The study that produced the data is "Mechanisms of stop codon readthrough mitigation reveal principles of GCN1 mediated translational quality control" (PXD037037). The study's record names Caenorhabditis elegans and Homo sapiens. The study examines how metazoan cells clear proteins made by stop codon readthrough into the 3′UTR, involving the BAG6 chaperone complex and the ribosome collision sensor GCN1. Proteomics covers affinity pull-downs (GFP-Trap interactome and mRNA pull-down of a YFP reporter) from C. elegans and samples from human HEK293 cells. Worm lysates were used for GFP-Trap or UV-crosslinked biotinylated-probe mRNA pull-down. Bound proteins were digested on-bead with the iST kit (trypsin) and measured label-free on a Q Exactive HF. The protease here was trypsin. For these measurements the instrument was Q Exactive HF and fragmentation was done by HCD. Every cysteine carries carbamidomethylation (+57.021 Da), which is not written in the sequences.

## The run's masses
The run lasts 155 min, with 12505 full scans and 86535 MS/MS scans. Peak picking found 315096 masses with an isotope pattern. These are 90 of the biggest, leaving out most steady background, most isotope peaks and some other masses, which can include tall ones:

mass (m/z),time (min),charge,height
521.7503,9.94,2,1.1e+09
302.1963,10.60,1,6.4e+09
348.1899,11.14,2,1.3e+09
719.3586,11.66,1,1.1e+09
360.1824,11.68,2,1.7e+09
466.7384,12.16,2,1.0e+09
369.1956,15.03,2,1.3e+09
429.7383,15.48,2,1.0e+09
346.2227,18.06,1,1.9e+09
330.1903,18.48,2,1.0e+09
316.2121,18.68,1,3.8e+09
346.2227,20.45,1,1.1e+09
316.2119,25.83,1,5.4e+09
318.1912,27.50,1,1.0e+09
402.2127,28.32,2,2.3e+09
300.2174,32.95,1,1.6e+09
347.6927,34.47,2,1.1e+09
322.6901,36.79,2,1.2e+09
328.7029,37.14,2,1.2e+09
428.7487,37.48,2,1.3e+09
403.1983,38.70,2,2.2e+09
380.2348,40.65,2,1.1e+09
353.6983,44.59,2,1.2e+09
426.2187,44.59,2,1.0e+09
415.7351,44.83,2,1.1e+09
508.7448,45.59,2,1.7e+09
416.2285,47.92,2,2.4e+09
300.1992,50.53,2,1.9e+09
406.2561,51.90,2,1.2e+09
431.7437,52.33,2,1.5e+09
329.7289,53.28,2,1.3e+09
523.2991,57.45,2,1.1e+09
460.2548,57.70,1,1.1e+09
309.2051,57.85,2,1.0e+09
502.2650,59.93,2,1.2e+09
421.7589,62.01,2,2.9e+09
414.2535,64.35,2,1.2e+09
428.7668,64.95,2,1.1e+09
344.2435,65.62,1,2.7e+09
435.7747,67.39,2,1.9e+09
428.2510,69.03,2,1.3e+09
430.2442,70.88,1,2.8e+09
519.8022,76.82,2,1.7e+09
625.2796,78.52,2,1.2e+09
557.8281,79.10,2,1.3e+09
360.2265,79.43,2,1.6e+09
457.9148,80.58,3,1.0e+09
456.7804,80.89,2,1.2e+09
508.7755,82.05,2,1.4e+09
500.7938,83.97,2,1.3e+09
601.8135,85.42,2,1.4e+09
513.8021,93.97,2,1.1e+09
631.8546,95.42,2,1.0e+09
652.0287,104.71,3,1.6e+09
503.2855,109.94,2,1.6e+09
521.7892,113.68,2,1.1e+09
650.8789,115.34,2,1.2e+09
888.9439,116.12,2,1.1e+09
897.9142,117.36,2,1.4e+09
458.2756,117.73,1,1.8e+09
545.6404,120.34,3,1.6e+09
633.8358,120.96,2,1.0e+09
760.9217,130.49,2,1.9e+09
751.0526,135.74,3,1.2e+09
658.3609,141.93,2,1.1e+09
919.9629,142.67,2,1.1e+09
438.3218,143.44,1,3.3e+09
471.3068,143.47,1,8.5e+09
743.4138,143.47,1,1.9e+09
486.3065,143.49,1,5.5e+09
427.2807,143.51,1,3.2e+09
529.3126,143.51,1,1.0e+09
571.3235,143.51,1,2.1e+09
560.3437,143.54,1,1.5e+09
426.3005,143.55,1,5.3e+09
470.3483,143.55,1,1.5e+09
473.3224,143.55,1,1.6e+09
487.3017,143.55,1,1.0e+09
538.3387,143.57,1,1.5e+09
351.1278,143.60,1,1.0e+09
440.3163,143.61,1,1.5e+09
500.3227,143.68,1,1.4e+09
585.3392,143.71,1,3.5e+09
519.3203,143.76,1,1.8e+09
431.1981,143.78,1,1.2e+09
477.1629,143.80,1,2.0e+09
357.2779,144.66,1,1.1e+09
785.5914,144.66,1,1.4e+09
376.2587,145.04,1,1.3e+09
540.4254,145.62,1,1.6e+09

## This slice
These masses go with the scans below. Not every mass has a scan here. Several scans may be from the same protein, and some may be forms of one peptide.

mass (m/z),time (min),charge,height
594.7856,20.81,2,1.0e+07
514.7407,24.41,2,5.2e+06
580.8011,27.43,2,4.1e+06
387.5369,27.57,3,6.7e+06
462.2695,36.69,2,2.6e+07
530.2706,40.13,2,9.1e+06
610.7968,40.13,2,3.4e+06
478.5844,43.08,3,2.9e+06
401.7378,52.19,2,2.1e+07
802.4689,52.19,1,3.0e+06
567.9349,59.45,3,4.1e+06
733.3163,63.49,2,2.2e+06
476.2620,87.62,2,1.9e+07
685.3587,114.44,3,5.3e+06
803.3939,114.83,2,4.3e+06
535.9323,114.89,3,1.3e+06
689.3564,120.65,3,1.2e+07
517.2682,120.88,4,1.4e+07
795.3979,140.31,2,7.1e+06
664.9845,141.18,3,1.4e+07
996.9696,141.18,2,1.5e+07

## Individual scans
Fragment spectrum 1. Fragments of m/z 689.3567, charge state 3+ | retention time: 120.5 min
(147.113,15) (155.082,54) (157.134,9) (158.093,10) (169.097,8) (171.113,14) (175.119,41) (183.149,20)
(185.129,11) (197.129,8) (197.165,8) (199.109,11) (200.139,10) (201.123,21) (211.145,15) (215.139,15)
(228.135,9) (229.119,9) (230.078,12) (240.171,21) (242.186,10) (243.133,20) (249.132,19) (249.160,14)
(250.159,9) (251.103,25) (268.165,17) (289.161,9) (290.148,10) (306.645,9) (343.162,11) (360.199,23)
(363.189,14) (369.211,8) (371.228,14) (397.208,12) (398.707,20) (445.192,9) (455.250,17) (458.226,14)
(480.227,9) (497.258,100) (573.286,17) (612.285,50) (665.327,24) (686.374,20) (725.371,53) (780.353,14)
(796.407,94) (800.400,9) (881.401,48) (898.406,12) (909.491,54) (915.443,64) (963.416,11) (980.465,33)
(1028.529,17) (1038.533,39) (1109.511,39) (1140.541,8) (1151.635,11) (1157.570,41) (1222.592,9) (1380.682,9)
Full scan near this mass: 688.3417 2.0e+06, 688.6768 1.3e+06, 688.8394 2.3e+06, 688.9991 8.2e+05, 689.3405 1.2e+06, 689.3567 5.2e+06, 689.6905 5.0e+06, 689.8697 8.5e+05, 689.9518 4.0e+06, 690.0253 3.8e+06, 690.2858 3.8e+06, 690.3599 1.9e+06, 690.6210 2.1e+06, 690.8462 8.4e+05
Top hit: KLESDINDLEIALDHANR (confidence 99%)
Fragment assignments:
* 175.119 = y1
* 289.161 = y2
* 360.199 = y3
* 497.258 = y4
* 249.132 = y4++
* 612.285 = y5
* 306.645 = y5++
* 725.371 = y6
* 363.189 = y6++
* 796.407 = y7
* 398.707 = y7++
* 909.491 = y8
* 455.250 = y8++
* 1038.533 = y9
* 1380.682 = y12
* 242.186 = b2
* 371.228 = b3
* 573.286 = b5
* 686.374 = b6
* 915.443 = b8
* 458.226 = b8++
* 1028.529 = b9
* 1157.570 = b10
* 158.093 = y1-NH3
* 480.227 = y4-NH3
* 1140.541 = b10-NH3
* 157.134 = int IA-CO
* 185.129 = int IA
* 200.139 = int IN-CO
* 201.123 = int DI-CO
* 215.139 = int LE-CO
* 228.135 = int IN
* 229.119 = int DI
* 230.078 = int ND
* 243.133 = int LE
* 343.162 = int DIN
* 445.192 = int LESD
Further peaks fit a co-eluting peptide: GPIEVTDVFEDR [z=2] - b2 155.082, b3 268.165, y2 290.148, b4 397.208, y5 665.327, y6 780.353, y7 881.401, y8 980.465, y9 1109.511, y10 1222.592

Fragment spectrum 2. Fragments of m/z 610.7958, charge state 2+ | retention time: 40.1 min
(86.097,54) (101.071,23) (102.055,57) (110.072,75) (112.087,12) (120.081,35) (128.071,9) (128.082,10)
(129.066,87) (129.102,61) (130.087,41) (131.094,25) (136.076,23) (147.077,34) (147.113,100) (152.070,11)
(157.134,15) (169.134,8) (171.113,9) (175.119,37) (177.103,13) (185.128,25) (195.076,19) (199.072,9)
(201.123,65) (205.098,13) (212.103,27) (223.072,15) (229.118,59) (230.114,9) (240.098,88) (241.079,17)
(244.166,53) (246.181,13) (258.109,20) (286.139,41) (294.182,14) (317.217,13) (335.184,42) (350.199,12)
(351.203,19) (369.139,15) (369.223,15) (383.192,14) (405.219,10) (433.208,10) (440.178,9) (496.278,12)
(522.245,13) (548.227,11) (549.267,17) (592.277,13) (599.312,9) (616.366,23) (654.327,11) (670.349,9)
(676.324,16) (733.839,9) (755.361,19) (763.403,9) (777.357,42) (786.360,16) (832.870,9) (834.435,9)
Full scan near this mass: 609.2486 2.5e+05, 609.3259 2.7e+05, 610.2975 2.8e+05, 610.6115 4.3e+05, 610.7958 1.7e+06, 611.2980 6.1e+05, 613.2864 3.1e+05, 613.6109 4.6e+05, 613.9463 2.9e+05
Top hit: EQEAM(ox)GELAVK (confidence 99%)
Fragment assignments:
* 147.113 = y1
* 246.181 = y2
* 317.217 = y3
* 616.366 = y6
* 763.403 = y7
* 834.435 = y8
* 258.109 = b2
* 129.102 = y1-H2O
* 130.087 = y1-NH3
* 240.098 = b2-H2O
* 241.079 = b2-NH3
* 369.139 = b3-H2O
* 440.178 = b4-H2O
* 102.055 = a1
* 230.114 = a2
* 86.097 = imm L/I
* 101.071 = imm Q

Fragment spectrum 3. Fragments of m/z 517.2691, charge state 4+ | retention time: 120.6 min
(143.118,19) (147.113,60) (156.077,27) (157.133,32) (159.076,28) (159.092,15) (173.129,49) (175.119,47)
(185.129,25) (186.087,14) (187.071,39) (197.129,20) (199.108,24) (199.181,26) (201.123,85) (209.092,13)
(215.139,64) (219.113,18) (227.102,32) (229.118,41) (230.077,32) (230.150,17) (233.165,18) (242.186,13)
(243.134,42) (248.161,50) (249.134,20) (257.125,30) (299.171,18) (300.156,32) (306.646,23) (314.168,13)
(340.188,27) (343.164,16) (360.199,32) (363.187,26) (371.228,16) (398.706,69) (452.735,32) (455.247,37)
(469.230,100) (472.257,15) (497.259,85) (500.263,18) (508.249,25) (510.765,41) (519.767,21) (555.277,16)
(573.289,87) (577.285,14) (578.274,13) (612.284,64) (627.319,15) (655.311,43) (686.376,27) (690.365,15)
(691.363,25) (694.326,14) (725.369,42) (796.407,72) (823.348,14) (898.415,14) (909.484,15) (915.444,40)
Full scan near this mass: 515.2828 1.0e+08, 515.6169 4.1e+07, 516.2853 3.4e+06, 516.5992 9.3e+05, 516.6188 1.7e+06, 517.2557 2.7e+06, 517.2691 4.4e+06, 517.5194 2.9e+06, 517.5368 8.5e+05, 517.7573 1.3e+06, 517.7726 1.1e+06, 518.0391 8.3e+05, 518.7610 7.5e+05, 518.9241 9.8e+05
The same neutral mass as scan 1, at another charge and at about the same time. The peaks in common include that scan's y5, y5++, y6, y6++, y7, y7++, y8 and y8++.
Top hit: KLESDINDLEIALDHANR (confidence 99%)
Fragment assignments:
* 175.119 = y1
* 360.199 = y3
* 497.259 = y4
* 249.134 = y4++
* 612.284 = y5
* 306.646 = y5++
* 725.369 = y6
* 363.187 = y6++
* 796.407 = y7
* 398.706 = y7++
* 909.484 = y8
* 455.247 = y8++
* 519.767 = y9++
* 242.186 = b2
* 371.228 = b3
* 573.289 = b5
* 686.376 = b6
* 915.444 = b8
* 510.765 = y9-H2O++
* 555.277 = b5-H2O
* 898.415 = b8-NH3
* 627.319 = b11-NH3++
* 300.156 = int ALD
* 314.168 = int EIA
* 343.164 = int DIN

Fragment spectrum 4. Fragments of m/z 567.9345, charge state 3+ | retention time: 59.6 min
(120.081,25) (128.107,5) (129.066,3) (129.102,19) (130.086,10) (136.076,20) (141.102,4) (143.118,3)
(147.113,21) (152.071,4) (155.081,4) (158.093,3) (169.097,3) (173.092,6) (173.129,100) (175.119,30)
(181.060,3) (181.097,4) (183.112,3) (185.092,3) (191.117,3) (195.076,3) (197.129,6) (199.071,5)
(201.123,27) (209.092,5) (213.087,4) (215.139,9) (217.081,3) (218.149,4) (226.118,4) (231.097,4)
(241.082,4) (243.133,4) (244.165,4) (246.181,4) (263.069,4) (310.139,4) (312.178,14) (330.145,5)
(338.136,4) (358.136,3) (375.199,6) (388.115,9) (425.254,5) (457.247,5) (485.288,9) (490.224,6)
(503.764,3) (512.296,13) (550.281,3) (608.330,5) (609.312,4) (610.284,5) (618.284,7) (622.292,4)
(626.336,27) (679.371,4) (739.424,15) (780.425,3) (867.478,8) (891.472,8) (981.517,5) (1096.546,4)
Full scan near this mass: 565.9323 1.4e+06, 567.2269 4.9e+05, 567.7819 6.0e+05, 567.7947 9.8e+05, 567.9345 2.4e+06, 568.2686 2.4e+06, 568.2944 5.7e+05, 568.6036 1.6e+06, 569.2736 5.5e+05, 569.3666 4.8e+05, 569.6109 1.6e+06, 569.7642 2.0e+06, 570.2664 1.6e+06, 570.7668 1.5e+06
Top hit: SLEEM(ox)DNQLNSLHR (confidence 99%)
Fragment assignments:
* 175.119 = y1
* 312.178 = y2
* 425.254 = y3
* 512.296 = y4
* 626.336 = y5
* 739.424 = y6
* 867.478 = y7
* 981.517 = y8
* 1096.546 = y9
* 622.292 = y10++
* 201.123 = b2
* 158.093 = y1-NH3
* 608.330 = y5-H2O
* 609.312 = y5-NH3
* 183.112 = b2-H2O
* 173.129 = a2
* 215.139 = int LE-CO
* 243.133 = int LE
* 263.069 = int M(ox)D
* 358.136 = int DNQ

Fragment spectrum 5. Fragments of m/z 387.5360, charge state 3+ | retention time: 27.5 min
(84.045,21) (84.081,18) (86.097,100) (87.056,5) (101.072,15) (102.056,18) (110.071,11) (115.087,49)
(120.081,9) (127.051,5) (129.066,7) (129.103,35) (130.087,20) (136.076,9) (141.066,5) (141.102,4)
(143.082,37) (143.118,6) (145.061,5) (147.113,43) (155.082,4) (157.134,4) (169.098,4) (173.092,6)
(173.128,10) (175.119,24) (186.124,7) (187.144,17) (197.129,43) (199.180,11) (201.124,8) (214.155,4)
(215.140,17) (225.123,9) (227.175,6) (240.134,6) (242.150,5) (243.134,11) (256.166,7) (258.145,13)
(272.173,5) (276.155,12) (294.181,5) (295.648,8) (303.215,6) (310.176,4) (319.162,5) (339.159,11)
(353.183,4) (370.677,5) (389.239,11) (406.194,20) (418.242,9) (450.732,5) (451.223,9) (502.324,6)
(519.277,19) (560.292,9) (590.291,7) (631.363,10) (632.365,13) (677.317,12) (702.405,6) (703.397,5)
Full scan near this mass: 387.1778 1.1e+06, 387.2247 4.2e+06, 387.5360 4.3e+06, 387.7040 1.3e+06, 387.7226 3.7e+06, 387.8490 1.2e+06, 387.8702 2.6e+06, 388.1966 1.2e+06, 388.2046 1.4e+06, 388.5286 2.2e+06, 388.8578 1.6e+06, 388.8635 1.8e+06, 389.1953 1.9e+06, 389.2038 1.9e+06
Top hit: ELQLSGDDRK (confidence 99%)
Fragment assignments:
* 147.113 = y1
* 303.215 = y2
* 418.242 = y3
* 590.291 = y5
* 295.648 = y5++
* 677.317 = y6
* 339.159 = y6++
* 243.134 = b2
* 129.103 = y1-H2O
* 130.087 = y1-NH3
* 450.732 = y8-H2O++
* 451.223 = y8-NH3++
* 225.123 = b2-H2O
* 353.183 = b3-H2O
* 102.056 = a1
* 215.140 = a2
* 240.134 = int LSG-H2O
* 258.145 = int LSG
* 84.045 = imm E-H2O
* 84.081 = imm K-NH3
* 86.097 = imm L/I
* 101.072 = imm Q

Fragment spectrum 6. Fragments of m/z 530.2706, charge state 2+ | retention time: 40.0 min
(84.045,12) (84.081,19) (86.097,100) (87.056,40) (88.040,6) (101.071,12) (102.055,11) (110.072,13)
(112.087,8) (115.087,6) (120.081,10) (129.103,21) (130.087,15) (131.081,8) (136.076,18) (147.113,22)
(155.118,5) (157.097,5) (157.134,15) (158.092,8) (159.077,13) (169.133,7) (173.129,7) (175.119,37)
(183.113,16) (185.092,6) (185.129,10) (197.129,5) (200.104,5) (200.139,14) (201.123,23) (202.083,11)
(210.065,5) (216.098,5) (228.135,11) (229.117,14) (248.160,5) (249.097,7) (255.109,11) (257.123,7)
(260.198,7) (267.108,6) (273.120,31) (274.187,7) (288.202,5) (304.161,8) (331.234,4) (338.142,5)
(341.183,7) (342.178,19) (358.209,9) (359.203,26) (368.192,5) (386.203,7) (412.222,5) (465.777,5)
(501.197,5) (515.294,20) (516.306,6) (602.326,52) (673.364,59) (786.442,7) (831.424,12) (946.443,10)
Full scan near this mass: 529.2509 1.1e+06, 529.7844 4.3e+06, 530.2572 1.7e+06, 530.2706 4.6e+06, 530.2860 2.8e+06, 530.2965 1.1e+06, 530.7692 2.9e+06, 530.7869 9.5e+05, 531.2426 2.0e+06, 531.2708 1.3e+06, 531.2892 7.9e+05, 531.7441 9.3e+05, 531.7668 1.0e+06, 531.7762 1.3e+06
Top hit: LDDAENAALK (confidence 99%)
Fragment assignments:
* 147.113 = y1
* 260.198 = y2
* 331.234 = y3
* 516.306 = y5
* 831.424 = y8
* 946.443 = y9
* 229.117 = b2
* 129.103 = y1-H2O
* 130.087 = y1-NH3
* 201.123 = a2
* 257.123 = int NAA
* 84.045 = imm E-H2O
* 84.081 = imm K-NH3
* 86.097 = imm L/I
* 87.056 = imm N
* 88.040 = imm D
* 102.055 = imm E

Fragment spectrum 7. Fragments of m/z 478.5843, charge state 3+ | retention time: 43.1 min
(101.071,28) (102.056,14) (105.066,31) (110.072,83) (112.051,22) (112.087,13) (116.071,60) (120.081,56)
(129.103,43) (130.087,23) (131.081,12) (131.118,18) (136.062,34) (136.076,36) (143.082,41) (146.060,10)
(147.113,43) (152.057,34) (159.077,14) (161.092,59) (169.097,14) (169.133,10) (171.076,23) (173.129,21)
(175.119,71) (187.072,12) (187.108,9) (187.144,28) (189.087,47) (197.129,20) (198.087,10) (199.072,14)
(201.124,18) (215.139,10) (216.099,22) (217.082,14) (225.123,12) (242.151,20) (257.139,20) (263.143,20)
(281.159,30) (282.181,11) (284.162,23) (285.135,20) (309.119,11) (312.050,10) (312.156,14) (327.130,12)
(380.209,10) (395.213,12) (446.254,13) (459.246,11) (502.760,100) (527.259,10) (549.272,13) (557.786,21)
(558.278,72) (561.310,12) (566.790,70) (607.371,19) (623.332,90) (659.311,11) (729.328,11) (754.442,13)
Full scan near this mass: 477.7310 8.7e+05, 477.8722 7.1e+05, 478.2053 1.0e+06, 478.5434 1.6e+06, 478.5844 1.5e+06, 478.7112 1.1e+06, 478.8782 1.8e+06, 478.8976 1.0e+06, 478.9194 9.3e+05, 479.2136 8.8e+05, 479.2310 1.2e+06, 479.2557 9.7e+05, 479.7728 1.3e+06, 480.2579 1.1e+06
Top hit: STLQSQLDETRR (confidence 99%)
Fragment assignments:
* 175.119 = y1
* 561.310 = y4
* 281.159 = y4++
* 395.213 = y6++
* 459.246 = y7++
* 502.760 = y8++
* 566.790 = y9++
* 623.332 = y10++
* 189.087 = b2
* 659.311 = y5-NH3
* 557.786 = y9-H2O++
* 558.278 = y9-NH3++
* 171.076 = b2-H2O
* 284.162 = b3-H2O
* 161.092 = a2
* 101.071 = imm Q
* 102.056 = imm E
* 112.087 = imm R-NH3

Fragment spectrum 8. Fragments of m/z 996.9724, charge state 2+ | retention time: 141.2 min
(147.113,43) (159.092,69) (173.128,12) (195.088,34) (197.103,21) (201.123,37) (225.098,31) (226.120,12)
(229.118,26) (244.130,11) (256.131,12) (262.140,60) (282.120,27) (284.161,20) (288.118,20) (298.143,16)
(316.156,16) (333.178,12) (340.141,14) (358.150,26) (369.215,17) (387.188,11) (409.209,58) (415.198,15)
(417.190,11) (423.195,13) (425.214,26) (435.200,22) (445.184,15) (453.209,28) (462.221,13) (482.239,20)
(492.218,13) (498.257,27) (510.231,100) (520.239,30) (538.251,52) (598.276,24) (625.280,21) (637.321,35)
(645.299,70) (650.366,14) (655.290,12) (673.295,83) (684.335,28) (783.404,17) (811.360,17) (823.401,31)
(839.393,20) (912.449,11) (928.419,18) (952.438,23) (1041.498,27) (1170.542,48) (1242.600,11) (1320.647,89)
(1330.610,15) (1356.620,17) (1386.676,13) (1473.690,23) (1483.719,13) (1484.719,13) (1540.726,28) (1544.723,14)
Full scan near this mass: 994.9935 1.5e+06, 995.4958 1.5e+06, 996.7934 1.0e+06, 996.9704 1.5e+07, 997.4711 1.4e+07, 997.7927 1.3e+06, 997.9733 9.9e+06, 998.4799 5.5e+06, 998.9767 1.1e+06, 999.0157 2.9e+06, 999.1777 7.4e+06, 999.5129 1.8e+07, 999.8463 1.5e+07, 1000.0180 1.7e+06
Top hit: DLSHGYPSAIEWVEFDK (confidence 99%)
Fragment assignments:
* 147.113 = y1
* 262.140 = y2
* 409.209 = y3
* 538.251 = y4
* 637.321 = y5
* 823.401 = y6
* 952.438 = y7
* 1320.647 = y11
* 1483.719 = y12
* 1540.726 = y13
* 839.393 = y14++
* 229.118 = b2
* 453.209 = b4
* 510.231 = b5
* 673.295 = b6
* 928.419 = b9
* 1041.498 = b10
* 1170.542 = b11
* 1356.620 = b12
* 244.130 = y2-H2O
* 520.239 = y4-H2O
* 298.143 = b3-H2O
* 435.200 = b4-H2O
* 492.218 = b5-H2O
* 655.290 = b6-H2O
* 201.123 = a2
* 425.214 = a4
* 482.239 = a5
* 645.299 = a6
* 195.088 = int HG
* 197.103 = int SH-CO
* 225.098 = int SH
* 256.131 = int PSA
* 282.120 = int SHG
* 358.150 = int HGY
* 369.215 = int PSAI
* 415.198 = int EWV
* 445.184 = int SHGY
* 498.257 = int PSAIE
* 684.335 = int PSAIEW
* 159.092 = imm W
* 1484.719 = y12 iso1

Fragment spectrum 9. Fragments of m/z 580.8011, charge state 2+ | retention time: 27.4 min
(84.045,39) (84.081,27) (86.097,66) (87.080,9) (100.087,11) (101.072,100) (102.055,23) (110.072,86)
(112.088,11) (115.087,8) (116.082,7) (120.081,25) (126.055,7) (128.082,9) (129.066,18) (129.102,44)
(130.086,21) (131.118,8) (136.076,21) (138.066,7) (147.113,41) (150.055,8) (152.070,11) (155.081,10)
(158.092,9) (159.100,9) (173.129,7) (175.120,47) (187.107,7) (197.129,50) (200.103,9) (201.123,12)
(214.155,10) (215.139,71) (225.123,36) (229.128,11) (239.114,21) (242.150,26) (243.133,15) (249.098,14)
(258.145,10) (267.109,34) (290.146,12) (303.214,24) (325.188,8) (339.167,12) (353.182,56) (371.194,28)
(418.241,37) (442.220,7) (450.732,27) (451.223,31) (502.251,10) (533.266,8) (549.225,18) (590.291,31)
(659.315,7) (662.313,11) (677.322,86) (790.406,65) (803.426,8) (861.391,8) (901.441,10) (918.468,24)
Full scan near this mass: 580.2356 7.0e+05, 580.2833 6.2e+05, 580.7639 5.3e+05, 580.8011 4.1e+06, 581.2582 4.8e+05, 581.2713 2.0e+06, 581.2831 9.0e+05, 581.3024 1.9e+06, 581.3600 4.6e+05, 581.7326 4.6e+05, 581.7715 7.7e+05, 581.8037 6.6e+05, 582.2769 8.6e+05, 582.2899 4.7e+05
The same neutral mass as scan 5, at another charge and at about the same time. Shared peaks include scan 5's b2, y1, y2, y3, y5, y6 and y6++.
Top hit: ELQLSGDDRK (confidence 99%)
Fragment assignments:
* 147.113 = y1
* 303.214 = y2
* 418.241 = y3
* 533.266 = y4
* 590.291 = y5
* 677.322 = y6
* 339.167 = y6++
* 790.406 = y7
* 918.468 = y8
* 243.133 = b2
* 371.194 = b3
* 129.102 = y1-H2O
* 130.086 = y1-NH3
* 659.315 = y6-H2O
* 901.441 = y8-NH3
* 450.732 = y8-H2O++
* 451.223 = y8-NH3++
* 225.123 = b2-H2O
* 353.182 = b3-H2O
* 102.055 = a1
* 215.139 = a2
* 173.129 = int LS-CO
* 201.123 = int LS
* 214.155 = int LQ-CO
* 242.150 = int LQ
* 258.145 = int LSG
* 84.045 = imm E-H2O
* 84.081 = imm K-NH3
* 86.097 = imm L/I
* 101.072 = imm Q
* 112.088 = imm R-NH3

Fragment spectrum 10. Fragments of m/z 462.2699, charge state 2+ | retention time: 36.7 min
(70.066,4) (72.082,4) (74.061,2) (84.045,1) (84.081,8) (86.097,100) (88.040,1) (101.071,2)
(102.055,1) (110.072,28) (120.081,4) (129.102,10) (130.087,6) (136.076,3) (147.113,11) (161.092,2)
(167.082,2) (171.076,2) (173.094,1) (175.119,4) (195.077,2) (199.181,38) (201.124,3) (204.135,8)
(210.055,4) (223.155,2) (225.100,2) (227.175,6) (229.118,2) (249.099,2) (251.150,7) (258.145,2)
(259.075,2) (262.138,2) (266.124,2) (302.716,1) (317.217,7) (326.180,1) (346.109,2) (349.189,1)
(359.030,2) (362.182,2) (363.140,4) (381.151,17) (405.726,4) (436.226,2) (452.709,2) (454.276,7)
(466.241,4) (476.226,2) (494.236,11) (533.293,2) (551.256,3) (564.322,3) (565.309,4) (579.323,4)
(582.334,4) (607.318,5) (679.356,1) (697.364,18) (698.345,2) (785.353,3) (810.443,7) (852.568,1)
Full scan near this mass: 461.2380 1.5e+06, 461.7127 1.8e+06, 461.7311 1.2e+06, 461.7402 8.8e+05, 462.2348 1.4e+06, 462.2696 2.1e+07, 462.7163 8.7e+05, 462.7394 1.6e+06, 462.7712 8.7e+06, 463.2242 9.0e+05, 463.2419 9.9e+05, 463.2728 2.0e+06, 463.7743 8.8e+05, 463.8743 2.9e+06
Top hit: LIDQHLGK (confidence 50%); LLDQHLGK (confidence 50%)
Fragment assignments for the first candidate:
* 147.113 = y1
* 204.135 = y2
* 317.217 = y3
* 454.276 = y4
* 582.334 = y5
* 697.364 = y6
* 349.189 = y6++
* 810.443 = y7
* 405.726 = y7++
* 227.175 = b2
* 607.318 = b5
* 129.102 = y1-H2O
* 130.087 = y1-NH3
* 565.309 = y5-NH3
* 679.356 = y6-H2O
* 199.181 = a2
* 579.323 = a5
* 201.124 = int ID-CO
* 223.155 = int HL-CO
* 229.118 = int ID
* 251.150 = int HL
* 266.124 = int QH
* 381.151 = int DQH
* 494.236 = int IDQH
* 84.045 = imm Q-NH3
* 84.081 = imm K-NH3
* 86.097 = imm L/I
* 88.040 = imm D
* 101.071 = imm Q
* 110.072 = imm H

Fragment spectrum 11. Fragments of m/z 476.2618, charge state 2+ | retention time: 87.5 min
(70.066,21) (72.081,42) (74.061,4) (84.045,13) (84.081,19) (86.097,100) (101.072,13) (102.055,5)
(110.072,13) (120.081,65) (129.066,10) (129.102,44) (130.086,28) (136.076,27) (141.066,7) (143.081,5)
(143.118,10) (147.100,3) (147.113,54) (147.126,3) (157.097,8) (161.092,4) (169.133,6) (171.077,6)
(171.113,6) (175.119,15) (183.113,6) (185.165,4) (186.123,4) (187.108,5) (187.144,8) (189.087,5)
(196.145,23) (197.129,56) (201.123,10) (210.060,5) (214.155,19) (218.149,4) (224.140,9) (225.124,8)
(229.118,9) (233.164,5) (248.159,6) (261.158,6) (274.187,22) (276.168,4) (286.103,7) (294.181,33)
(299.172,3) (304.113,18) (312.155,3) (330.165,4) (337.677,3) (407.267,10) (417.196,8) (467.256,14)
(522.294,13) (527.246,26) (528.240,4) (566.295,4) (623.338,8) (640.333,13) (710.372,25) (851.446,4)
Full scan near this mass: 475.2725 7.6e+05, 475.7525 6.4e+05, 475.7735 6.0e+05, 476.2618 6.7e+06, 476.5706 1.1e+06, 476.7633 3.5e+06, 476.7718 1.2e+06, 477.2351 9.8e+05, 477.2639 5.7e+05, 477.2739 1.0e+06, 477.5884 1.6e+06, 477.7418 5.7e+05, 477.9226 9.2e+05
Top hit: QLSTDLFK (confidence 99%)
Fragment assignments:
* 147.113 = y1
* 294.181 = y2
* 407.267 = y3
* 522.294 = y4
* 623.338 = y5
* 710.372 = y6
* 129.102 = y1-H2O
* 130.086 = y1-NH3
* 224.140 = b2-H2O
* 225.124 = b2-NH3
* 312.155 = b3-NH3
* 527.246 = b5-H2O
* 640.333 = b6-H2O
* 101.072 = a1
* 214.155 = a2
* 467.256 = p-H2O++
* 161.092 = int ST-CO
* 171.077 = int ST-H2O
* 183.113 = int LS-H2O
* 189.087 = int ST
* 201.123 = int LS
* 229.118 = int DL
* 233.164 = int LF-CO
* 261.158 = int LF
* 286.103 = int STD-H2O
* 304.113 = int STD
* 330.165 = int TDL
* 417.196 = int LSTD
* 74.061 = imm T
* 84.045 = imm Q-NH3
* 84.081 = imm K-NH3
* 86.097 = imm L/I
* 120.081 = imm F

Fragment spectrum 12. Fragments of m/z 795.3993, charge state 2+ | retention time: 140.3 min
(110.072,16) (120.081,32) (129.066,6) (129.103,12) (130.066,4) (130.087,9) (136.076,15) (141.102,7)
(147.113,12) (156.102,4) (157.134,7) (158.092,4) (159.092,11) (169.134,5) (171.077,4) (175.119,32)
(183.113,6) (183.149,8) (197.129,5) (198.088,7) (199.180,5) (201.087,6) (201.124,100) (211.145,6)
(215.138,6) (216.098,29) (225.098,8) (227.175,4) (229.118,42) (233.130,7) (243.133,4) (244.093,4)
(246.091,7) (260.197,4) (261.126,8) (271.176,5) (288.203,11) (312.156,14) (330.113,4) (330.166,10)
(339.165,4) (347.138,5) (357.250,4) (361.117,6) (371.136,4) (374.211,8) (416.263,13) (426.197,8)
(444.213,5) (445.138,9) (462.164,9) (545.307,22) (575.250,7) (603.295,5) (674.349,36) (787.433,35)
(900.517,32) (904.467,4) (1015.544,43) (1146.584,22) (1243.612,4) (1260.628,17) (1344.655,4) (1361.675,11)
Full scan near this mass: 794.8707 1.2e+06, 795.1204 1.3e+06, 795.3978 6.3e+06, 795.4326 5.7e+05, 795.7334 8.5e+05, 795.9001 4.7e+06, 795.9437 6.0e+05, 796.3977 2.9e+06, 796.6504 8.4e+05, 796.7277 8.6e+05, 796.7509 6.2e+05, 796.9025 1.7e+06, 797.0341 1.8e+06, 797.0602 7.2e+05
Top hit: DITNMDLLEEQIR (confidence 99%)
Fragment assignments:
* 175.119 = y1
* 288.203 = y2
* 416.263 = y3
* 545.307 = y4
* 674.349 = y5
* 787.433 = y6
* 900.517 = y7
* 1015.544 = y8
* 1146.584 = y9
* 1260.628 = y10
* 1361.675 = y11
* 229.118 = b2
* 330.166 = b3
* 444.213 = b4
* 575.250 = b5
* 158.092 = y1-NH3
* 271.176 = y2-NH3
* 1243.612 = y10-NH3
* 1344.655 = y11-NH3
* 312.156 = b3-H2O
* 426.197 = b4-H2O
* 201.124 = a2
* 197.129 = int IT-H2O
* 198.088 = int TN-H2O
* 199.180 = int LL-CO
* 215.138 = int IT
* 216.098 = int TN
* 227.175 = int LL
* 243.133 = int LE
* 246.091 = int NM
* 347.138 = int TNM
* 361.117 = int NMD
* 462.164 = int TNMD

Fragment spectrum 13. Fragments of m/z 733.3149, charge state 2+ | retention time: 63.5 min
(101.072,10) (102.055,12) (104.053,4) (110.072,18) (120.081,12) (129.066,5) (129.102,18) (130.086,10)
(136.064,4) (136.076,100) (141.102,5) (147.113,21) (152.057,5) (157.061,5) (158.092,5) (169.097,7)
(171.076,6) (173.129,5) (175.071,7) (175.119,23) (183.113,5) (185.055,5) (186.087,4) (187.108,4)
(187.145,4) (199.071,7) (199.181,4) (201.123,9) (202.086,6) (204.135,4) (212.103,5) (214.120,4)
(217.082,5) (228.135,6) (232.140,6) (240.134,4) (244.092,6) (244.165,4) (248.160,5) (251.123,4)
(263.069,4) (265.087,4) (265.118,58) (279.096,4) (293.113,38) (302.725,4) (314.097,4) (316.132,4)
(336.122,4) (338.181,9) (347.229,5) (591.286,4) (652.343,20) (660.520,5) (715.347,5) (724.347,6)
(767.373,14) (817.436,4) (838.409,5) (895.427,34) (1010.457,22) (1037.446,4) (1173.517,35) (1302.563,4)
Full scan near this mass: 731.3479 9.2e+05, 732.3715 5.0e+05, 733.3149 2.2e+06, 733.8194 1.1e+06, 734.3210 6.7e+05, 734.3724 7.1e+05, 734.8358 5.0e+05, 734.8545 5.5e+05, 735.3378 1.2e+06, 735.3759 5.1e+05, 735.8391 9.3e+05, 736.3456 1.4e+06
Top hit: YEYDGADTNVYR (confidence 99%)
Fragment assignments:
* 175.119 = y1
* 338.181 = y2
* 652.343 = y5
* 767.373 = y6
* 838.409 = y7
* 895.427 = y8
* 1010.457 = y9
* 1173.517 = y10
* 1302.563 = y11
* 293.113 = b2
* 158.092 = y1-NH3
* 265.118 = a2
* 101.072 = int GA-CO
* 129.066 = int GA
* 199.071 = int DT-H2O
* 214.120 = int NV
* 217.082 = int DT
* 244.092 = int DGA
* 279.096 = int YD
* 336.122 = int YDG
* 102.055 = imm E
* 136.076 = imm Y

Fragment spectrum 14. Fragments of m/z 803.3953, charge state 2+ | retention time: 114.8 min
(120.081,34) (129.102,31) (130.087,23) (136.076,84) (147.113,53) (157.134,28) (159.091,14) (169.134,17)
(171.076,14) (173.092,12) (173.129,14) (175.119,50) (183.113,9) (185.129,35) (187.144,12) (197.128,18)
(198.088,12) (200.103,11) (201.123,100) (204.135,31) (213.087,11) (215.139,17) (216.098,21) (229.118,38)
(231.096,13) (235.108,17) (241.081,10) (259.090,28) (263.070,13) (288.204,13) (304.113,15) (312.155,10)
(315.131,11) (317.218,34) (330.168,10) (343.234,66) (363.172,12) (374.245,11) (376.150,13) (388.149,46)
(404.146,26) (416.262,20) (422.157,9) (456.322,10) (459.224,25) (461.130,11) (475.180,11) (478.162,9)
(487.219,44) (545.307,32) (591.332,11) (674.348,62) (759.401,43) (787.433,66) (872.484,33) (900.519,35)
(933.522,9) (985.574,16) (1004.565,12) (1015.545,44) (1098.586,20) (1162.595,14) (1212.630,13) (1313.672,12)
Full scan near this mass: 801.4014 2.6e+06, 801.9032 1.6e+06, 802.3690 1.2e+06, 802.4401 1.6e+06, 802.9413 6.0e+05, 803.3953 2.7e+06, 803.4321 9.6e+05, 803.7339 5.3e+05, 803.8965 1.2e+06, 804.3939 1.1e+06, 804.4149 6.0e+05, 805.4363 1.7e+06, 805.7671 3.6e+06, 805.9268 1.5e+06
Against scan 12, the neutral mass is about 15.99 Da heavier. Shared peaks include scan 12's y1, y2, y3, y4, y5, y6, y7 and y8.
Top hit: DITNM(ox)DLLEEQIR (confidence 99%)
Fragment assignments:
* 175.119 = y1
* 288.204 = y2
* 416.262 = y3
* 545.307 = y4
* 674.348 = y5
* 787.433 = y6
* 900.519 = y7
* 1015.545 = y8
* 229.118 = b2
* 330.168 = b3
* 1098.586 = y9-CH4SO
* 1212.630 = y10-CH4SO
* 1313.672 = y11-CH4SO
* 312.155 = b3-H2O
* 201.123 = a2
* 478.162 = int TNM(ox)D
Further peaks fit a co-eluting peptide: EEYAQLIGQAENIK [z=2] - y1 147.113, b3 422.157, y7 759.401, y8 872.484, y9 985.574

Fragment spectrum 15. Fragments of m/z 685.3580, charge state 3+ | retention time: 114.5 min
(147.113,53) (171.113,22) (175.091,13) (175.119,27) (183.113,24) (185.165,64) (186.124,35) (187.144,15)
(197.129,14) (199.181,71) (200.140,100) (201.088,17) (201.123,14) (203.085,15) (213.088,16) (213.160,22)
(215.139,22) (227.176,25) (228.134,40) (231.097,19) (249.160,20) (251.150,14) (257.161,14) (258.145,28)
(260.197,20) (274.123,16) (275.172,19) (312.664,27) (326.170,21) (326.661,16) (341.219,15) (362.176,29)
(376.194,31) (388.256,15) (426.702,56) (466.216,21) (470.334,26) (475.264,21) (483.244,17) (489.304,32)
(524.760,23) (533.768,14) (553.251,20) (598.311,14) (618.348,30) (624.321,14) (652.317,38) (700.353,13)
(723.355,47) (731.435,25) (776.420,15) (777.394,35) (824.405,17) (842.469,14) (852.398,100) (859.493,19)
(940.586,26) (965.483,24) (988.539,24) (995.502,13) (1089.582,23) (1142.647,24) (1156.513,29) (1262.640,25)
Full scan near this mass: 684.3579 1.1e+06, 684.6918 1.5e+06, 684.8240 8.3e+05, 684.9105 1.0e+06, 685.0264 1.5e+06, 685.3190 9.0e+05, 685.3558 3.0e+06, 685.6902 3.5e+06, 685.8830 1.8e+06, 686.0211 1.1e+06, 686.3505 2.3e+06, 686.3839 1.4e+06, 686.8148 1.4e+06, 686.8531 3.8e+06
Top hit: RHGDSVAELTEQLETLQK (confidence 99%)
Fragment assignments:
* 147.113 = y1
* 275.172 = y2
* 388.256 = y3
* 489.304 = y4
* 618.348 = y5
* 731.435 = y6
* 859.493 = y7
* 988.539 = y8
* 1089.582 = y9
* 466.216 = b4
* 553.251 = b5
* 652.317 = b6
* 326.661 = b6++
* 723.355 = b7
* 852.398 = b8
* 426.702 = b8++
* 965.483 = b9
* 483.244 = b9++
* 533.768 = b10++
* 257.161 = y2-H2O
* 258.145 = y2-NH3
* 842.469 = y7-NH3
* 524.760 = b10-H2O++
* 624.321 = a6
* 824.405 = a8
* 171.113 = int VA
* 187.144 = int LT-CO
* 197.129 = int LT-H2O
* 201.088 = int AE
* 213.088 = int TE-H2O
* 215.139 = int LT
* 231.097 = int TE

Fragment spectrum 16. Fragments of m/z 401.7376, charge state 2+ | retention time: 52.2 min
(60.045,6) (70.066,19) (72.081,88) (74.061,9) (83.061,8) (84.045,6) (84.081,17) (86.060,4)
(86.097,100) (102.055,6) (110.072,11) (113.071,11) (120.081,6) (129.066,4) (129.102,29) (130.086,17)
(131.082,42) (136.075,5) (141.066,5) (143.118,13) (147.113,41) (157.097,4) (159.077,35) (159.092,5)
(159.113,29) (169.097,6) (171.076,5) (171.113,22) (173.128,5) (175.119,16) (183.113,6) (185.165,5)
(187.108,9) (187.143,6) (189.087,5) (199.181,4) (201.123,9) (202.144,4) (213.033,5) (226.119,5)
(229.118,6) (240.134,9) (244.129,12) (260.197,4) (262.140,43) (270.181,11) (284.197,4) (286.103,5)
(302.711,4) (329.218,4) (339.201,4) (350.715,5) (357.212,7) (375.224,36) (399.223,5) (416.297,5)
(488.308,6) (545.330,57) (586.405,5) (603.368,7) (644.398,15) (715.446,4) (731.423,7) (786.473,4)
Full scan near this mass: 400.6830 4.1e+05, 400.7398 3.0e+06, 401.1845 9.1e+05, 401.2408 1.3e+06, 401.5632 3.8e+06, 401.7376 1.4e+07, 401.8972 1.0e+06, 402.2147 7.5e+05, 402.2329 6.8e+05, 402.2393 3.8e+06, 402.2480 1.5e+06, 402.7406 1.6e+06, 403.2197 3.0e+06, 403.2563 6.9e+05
Top hit: ASVGILDK (confidence 99%)
Fragment assignments:
* 147.113 = y1
* 262.140 = y2
* 375.224 = y3
* 488.308 = y4
* 545.330 = y5
* 644.398 = y6
* 159.077 = b2
* 129.102 = y1-H2O
* 130.086 = y1-NH3
* 244.129 = y2-H2O
* 357.212 = y3-H2O
* 141.066 = b2-H2O
* 240.134 = b3-H2O
* 131.082 = a2
* 143.118 = int GI-CO
* 157.097 = int VG
* 159.113 = int SV-CO
* 169.097 = int SV-H2O
* 171.113 = int GI
* 187.108 = int SV
* 201.123 = int LD-CO
* 229.118 = int LD
* 270.181 = int VGI
* 284.197 = int GIL
* 399.223 = int GILD
* 60.045 = imm S
* 72.081 = imm V
* 84.081 = imm K-NH3
* 86.097 = imm L/I

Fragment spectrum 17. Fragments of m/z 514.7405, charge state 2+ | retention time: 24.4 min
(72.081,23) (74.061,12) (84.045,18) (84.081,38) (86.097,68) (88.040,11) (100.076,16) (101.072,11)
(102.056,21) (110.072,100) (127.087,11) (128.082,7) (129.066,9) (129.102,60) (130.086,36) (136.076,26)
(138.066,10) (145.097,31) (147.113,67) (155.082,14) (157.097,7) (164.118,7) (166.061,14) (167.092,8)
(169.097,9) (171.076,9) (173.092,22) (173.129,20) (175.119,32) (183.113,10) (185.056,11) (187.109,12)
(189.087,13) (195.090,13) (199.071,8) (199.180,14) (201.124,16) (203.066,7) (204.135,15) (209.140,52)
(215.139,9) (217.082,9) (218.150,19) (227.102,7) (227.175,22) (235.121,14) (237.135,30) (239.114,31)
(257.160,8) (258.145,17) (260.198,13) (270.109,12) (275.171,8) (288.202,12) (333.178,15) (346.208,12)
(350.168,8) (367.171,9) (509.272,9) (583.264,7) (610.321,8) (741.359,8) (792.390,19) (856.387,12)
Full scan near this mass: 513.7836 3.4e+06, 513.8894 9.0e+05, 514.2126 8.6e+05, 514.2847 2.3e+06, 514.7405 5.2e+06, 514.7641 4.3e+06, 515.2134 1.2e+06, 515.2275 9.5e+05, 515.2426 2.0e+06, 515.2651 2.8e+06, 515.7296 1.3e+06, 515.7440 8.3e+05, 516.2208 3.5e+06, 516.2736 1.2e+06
Top hit: ATDMTYAQK (confidence 99%)
Fragment assignments:
* 147.113 = y1
* 275.171 = y2
* 346.208 = y3
* 509.272 = y4
* 610.321 = y5
* 741.359 = y6
* 856.387 = y7
* 173.092 = b2
* 129.102 = y1-H2O
* 130.086 = y1-NH3
* 257.160 = y2-H2O
* 258.145 = y2-NH3
* 155.082 = b2-H2O
* 270.109 = b3-H2O
* 145.097 = a2
* 74.061 = imm T
* 84.045 = imm Q-NH3
* 84.081 = imm K-NH3
* 88.040 = imm D
* 101.072 = imm Q
* 136.076 = imm Y

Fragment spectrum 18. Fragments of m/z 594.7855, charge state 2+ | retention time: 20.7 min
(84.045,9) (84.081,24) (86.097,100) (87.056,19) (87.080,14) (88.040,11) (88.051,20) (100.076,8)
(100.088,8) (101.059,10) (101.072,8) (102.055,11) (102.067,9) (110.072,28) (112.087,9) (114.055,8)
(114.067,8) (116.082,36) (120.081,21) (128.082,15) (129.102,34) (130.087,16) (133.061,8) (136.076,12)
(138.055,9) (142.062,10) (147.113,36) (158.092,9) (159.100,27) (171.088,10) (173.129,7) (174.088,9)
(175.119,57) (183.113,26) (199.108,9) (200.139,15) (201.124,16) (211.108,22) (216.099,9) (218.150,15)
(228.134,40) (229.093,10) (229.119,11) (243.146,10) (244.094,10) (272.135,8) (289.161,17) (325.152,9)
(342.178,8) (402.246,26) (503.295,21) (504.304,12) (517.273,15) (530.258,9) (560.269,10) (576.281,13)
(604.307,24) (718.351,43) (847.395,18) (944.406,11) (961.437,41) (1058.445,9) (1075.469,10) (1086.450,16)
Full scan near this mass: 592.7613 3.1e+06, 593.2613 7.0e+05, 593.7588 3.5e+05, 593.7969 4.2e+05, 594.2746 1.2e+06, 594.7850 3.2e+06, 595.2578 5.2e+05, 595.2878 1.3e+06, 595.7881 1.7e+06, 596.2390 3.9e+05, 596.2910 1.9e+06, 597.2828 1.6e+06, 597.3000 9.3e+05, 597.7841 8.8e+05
Top hit: LNNENSDLNR (confidence 99%)
Fragment assignments:
* 175.119 = y1
* 289.161 = y2
* 402.246 = y3
* 517.273 = y4
* 604.307 = y5
* 718.351 = y6
* 847.395 = y7
* 961.437 = y8
* 1075.469 = y9
* 228.134 = b2
* 342.178 = b3
* 158.092 = y1-NH3
* 272.135 = y2-NH3
* 944.406 = y8-NH3
* 1058.445 = y9-NH3
* 211.108 = b2-NH3
* 325.152 = b3-NH3
* 200.139 = a2
* 201.124 = int DL-CO
* 216.099 = int NE-CO
* 229.093 = int NN
* 229.119 = int DL
* 244.094 = int NE
* 84.045 = imm E-H2O
* 86.097 = imm L/I
* 87.056 = imm N
* 88.040 = imm D
* 102.055 = imm E
* 112.087 = imm R-NH3

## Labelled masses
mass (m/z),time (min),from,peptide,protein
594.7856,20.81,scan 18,LNNENSDLNR,myo-3
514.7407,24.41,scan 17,ATDMTYAQK,myo-3
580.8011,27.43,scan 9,ELQLSGDDRK,C26B2.7
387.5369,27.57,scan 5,ELQLSGDDRK,C26B2.7
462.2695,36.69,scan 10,LIDQHLGK (I or L uncertain),myo-3 (or a close relative)
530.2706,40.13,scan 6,LDDAENAALK,myo-3
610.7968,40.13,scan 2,EQEAM(ox)GELAVK,myo-3
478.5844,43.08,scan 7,STLQSQLDETRR,myo-3
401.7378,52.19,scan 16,ASVGILDK,myo-3
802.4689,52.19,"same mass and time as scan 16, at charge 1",ASVGILDK,myo-3
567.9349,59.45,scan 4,SLEEM(ox)DNQLNSLHR,myo-3
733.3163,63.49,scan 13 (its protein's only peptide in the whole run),YEYDGADTNVYR,fbxa-182 (rests on one peptide)
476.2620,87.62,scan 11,QLSTDLFK,myo-3
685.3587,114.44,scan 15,RHGDSVAELTEQLETLQK,myo-3
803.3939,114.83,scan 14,DITNM(ox)DLLEEQIR,C26B2.7
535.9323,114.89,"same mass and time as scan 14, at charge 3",DITNM(ox)DLLEEQIR,C26B2.7
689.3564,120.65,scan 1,KLESDINDLEIALDHANR,myo-3
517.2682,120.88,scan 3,KLESDINDLEIALDHANR,myo-3
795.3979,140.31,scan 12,DITNMDLLEEQIR,C26B2.7
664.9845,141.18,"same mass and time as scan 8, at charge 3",DLSHGYPSAIEWVEFDK,txdc-12.2
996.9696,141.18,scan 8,DLSHGYPSAIEWVEFDK,txdc-12.2

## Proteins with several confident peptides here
- Scans 1, 2, 3, 4, 6, 7, 10, 11, 15, 16, 17 and 18: 11 peptides of Myosin-3 (myo-3, P12844). These scans cover residues 547-563, 750-757, 858-868, 1208-1225, 1293-1316, 1319-1330, 1489-1496, 1630-1647 and 1810-1819 of its 1969 residues. 1 of the peptides could also come from a close relative.
- Scans 5, 9, 12 and 14: 2 peptides of Cytochrome c oxidase assembly protein COX20, mitochondrial (C26B2.7, Q18196). These scans cover residues 32-44 and 121-130 of its 135 residues.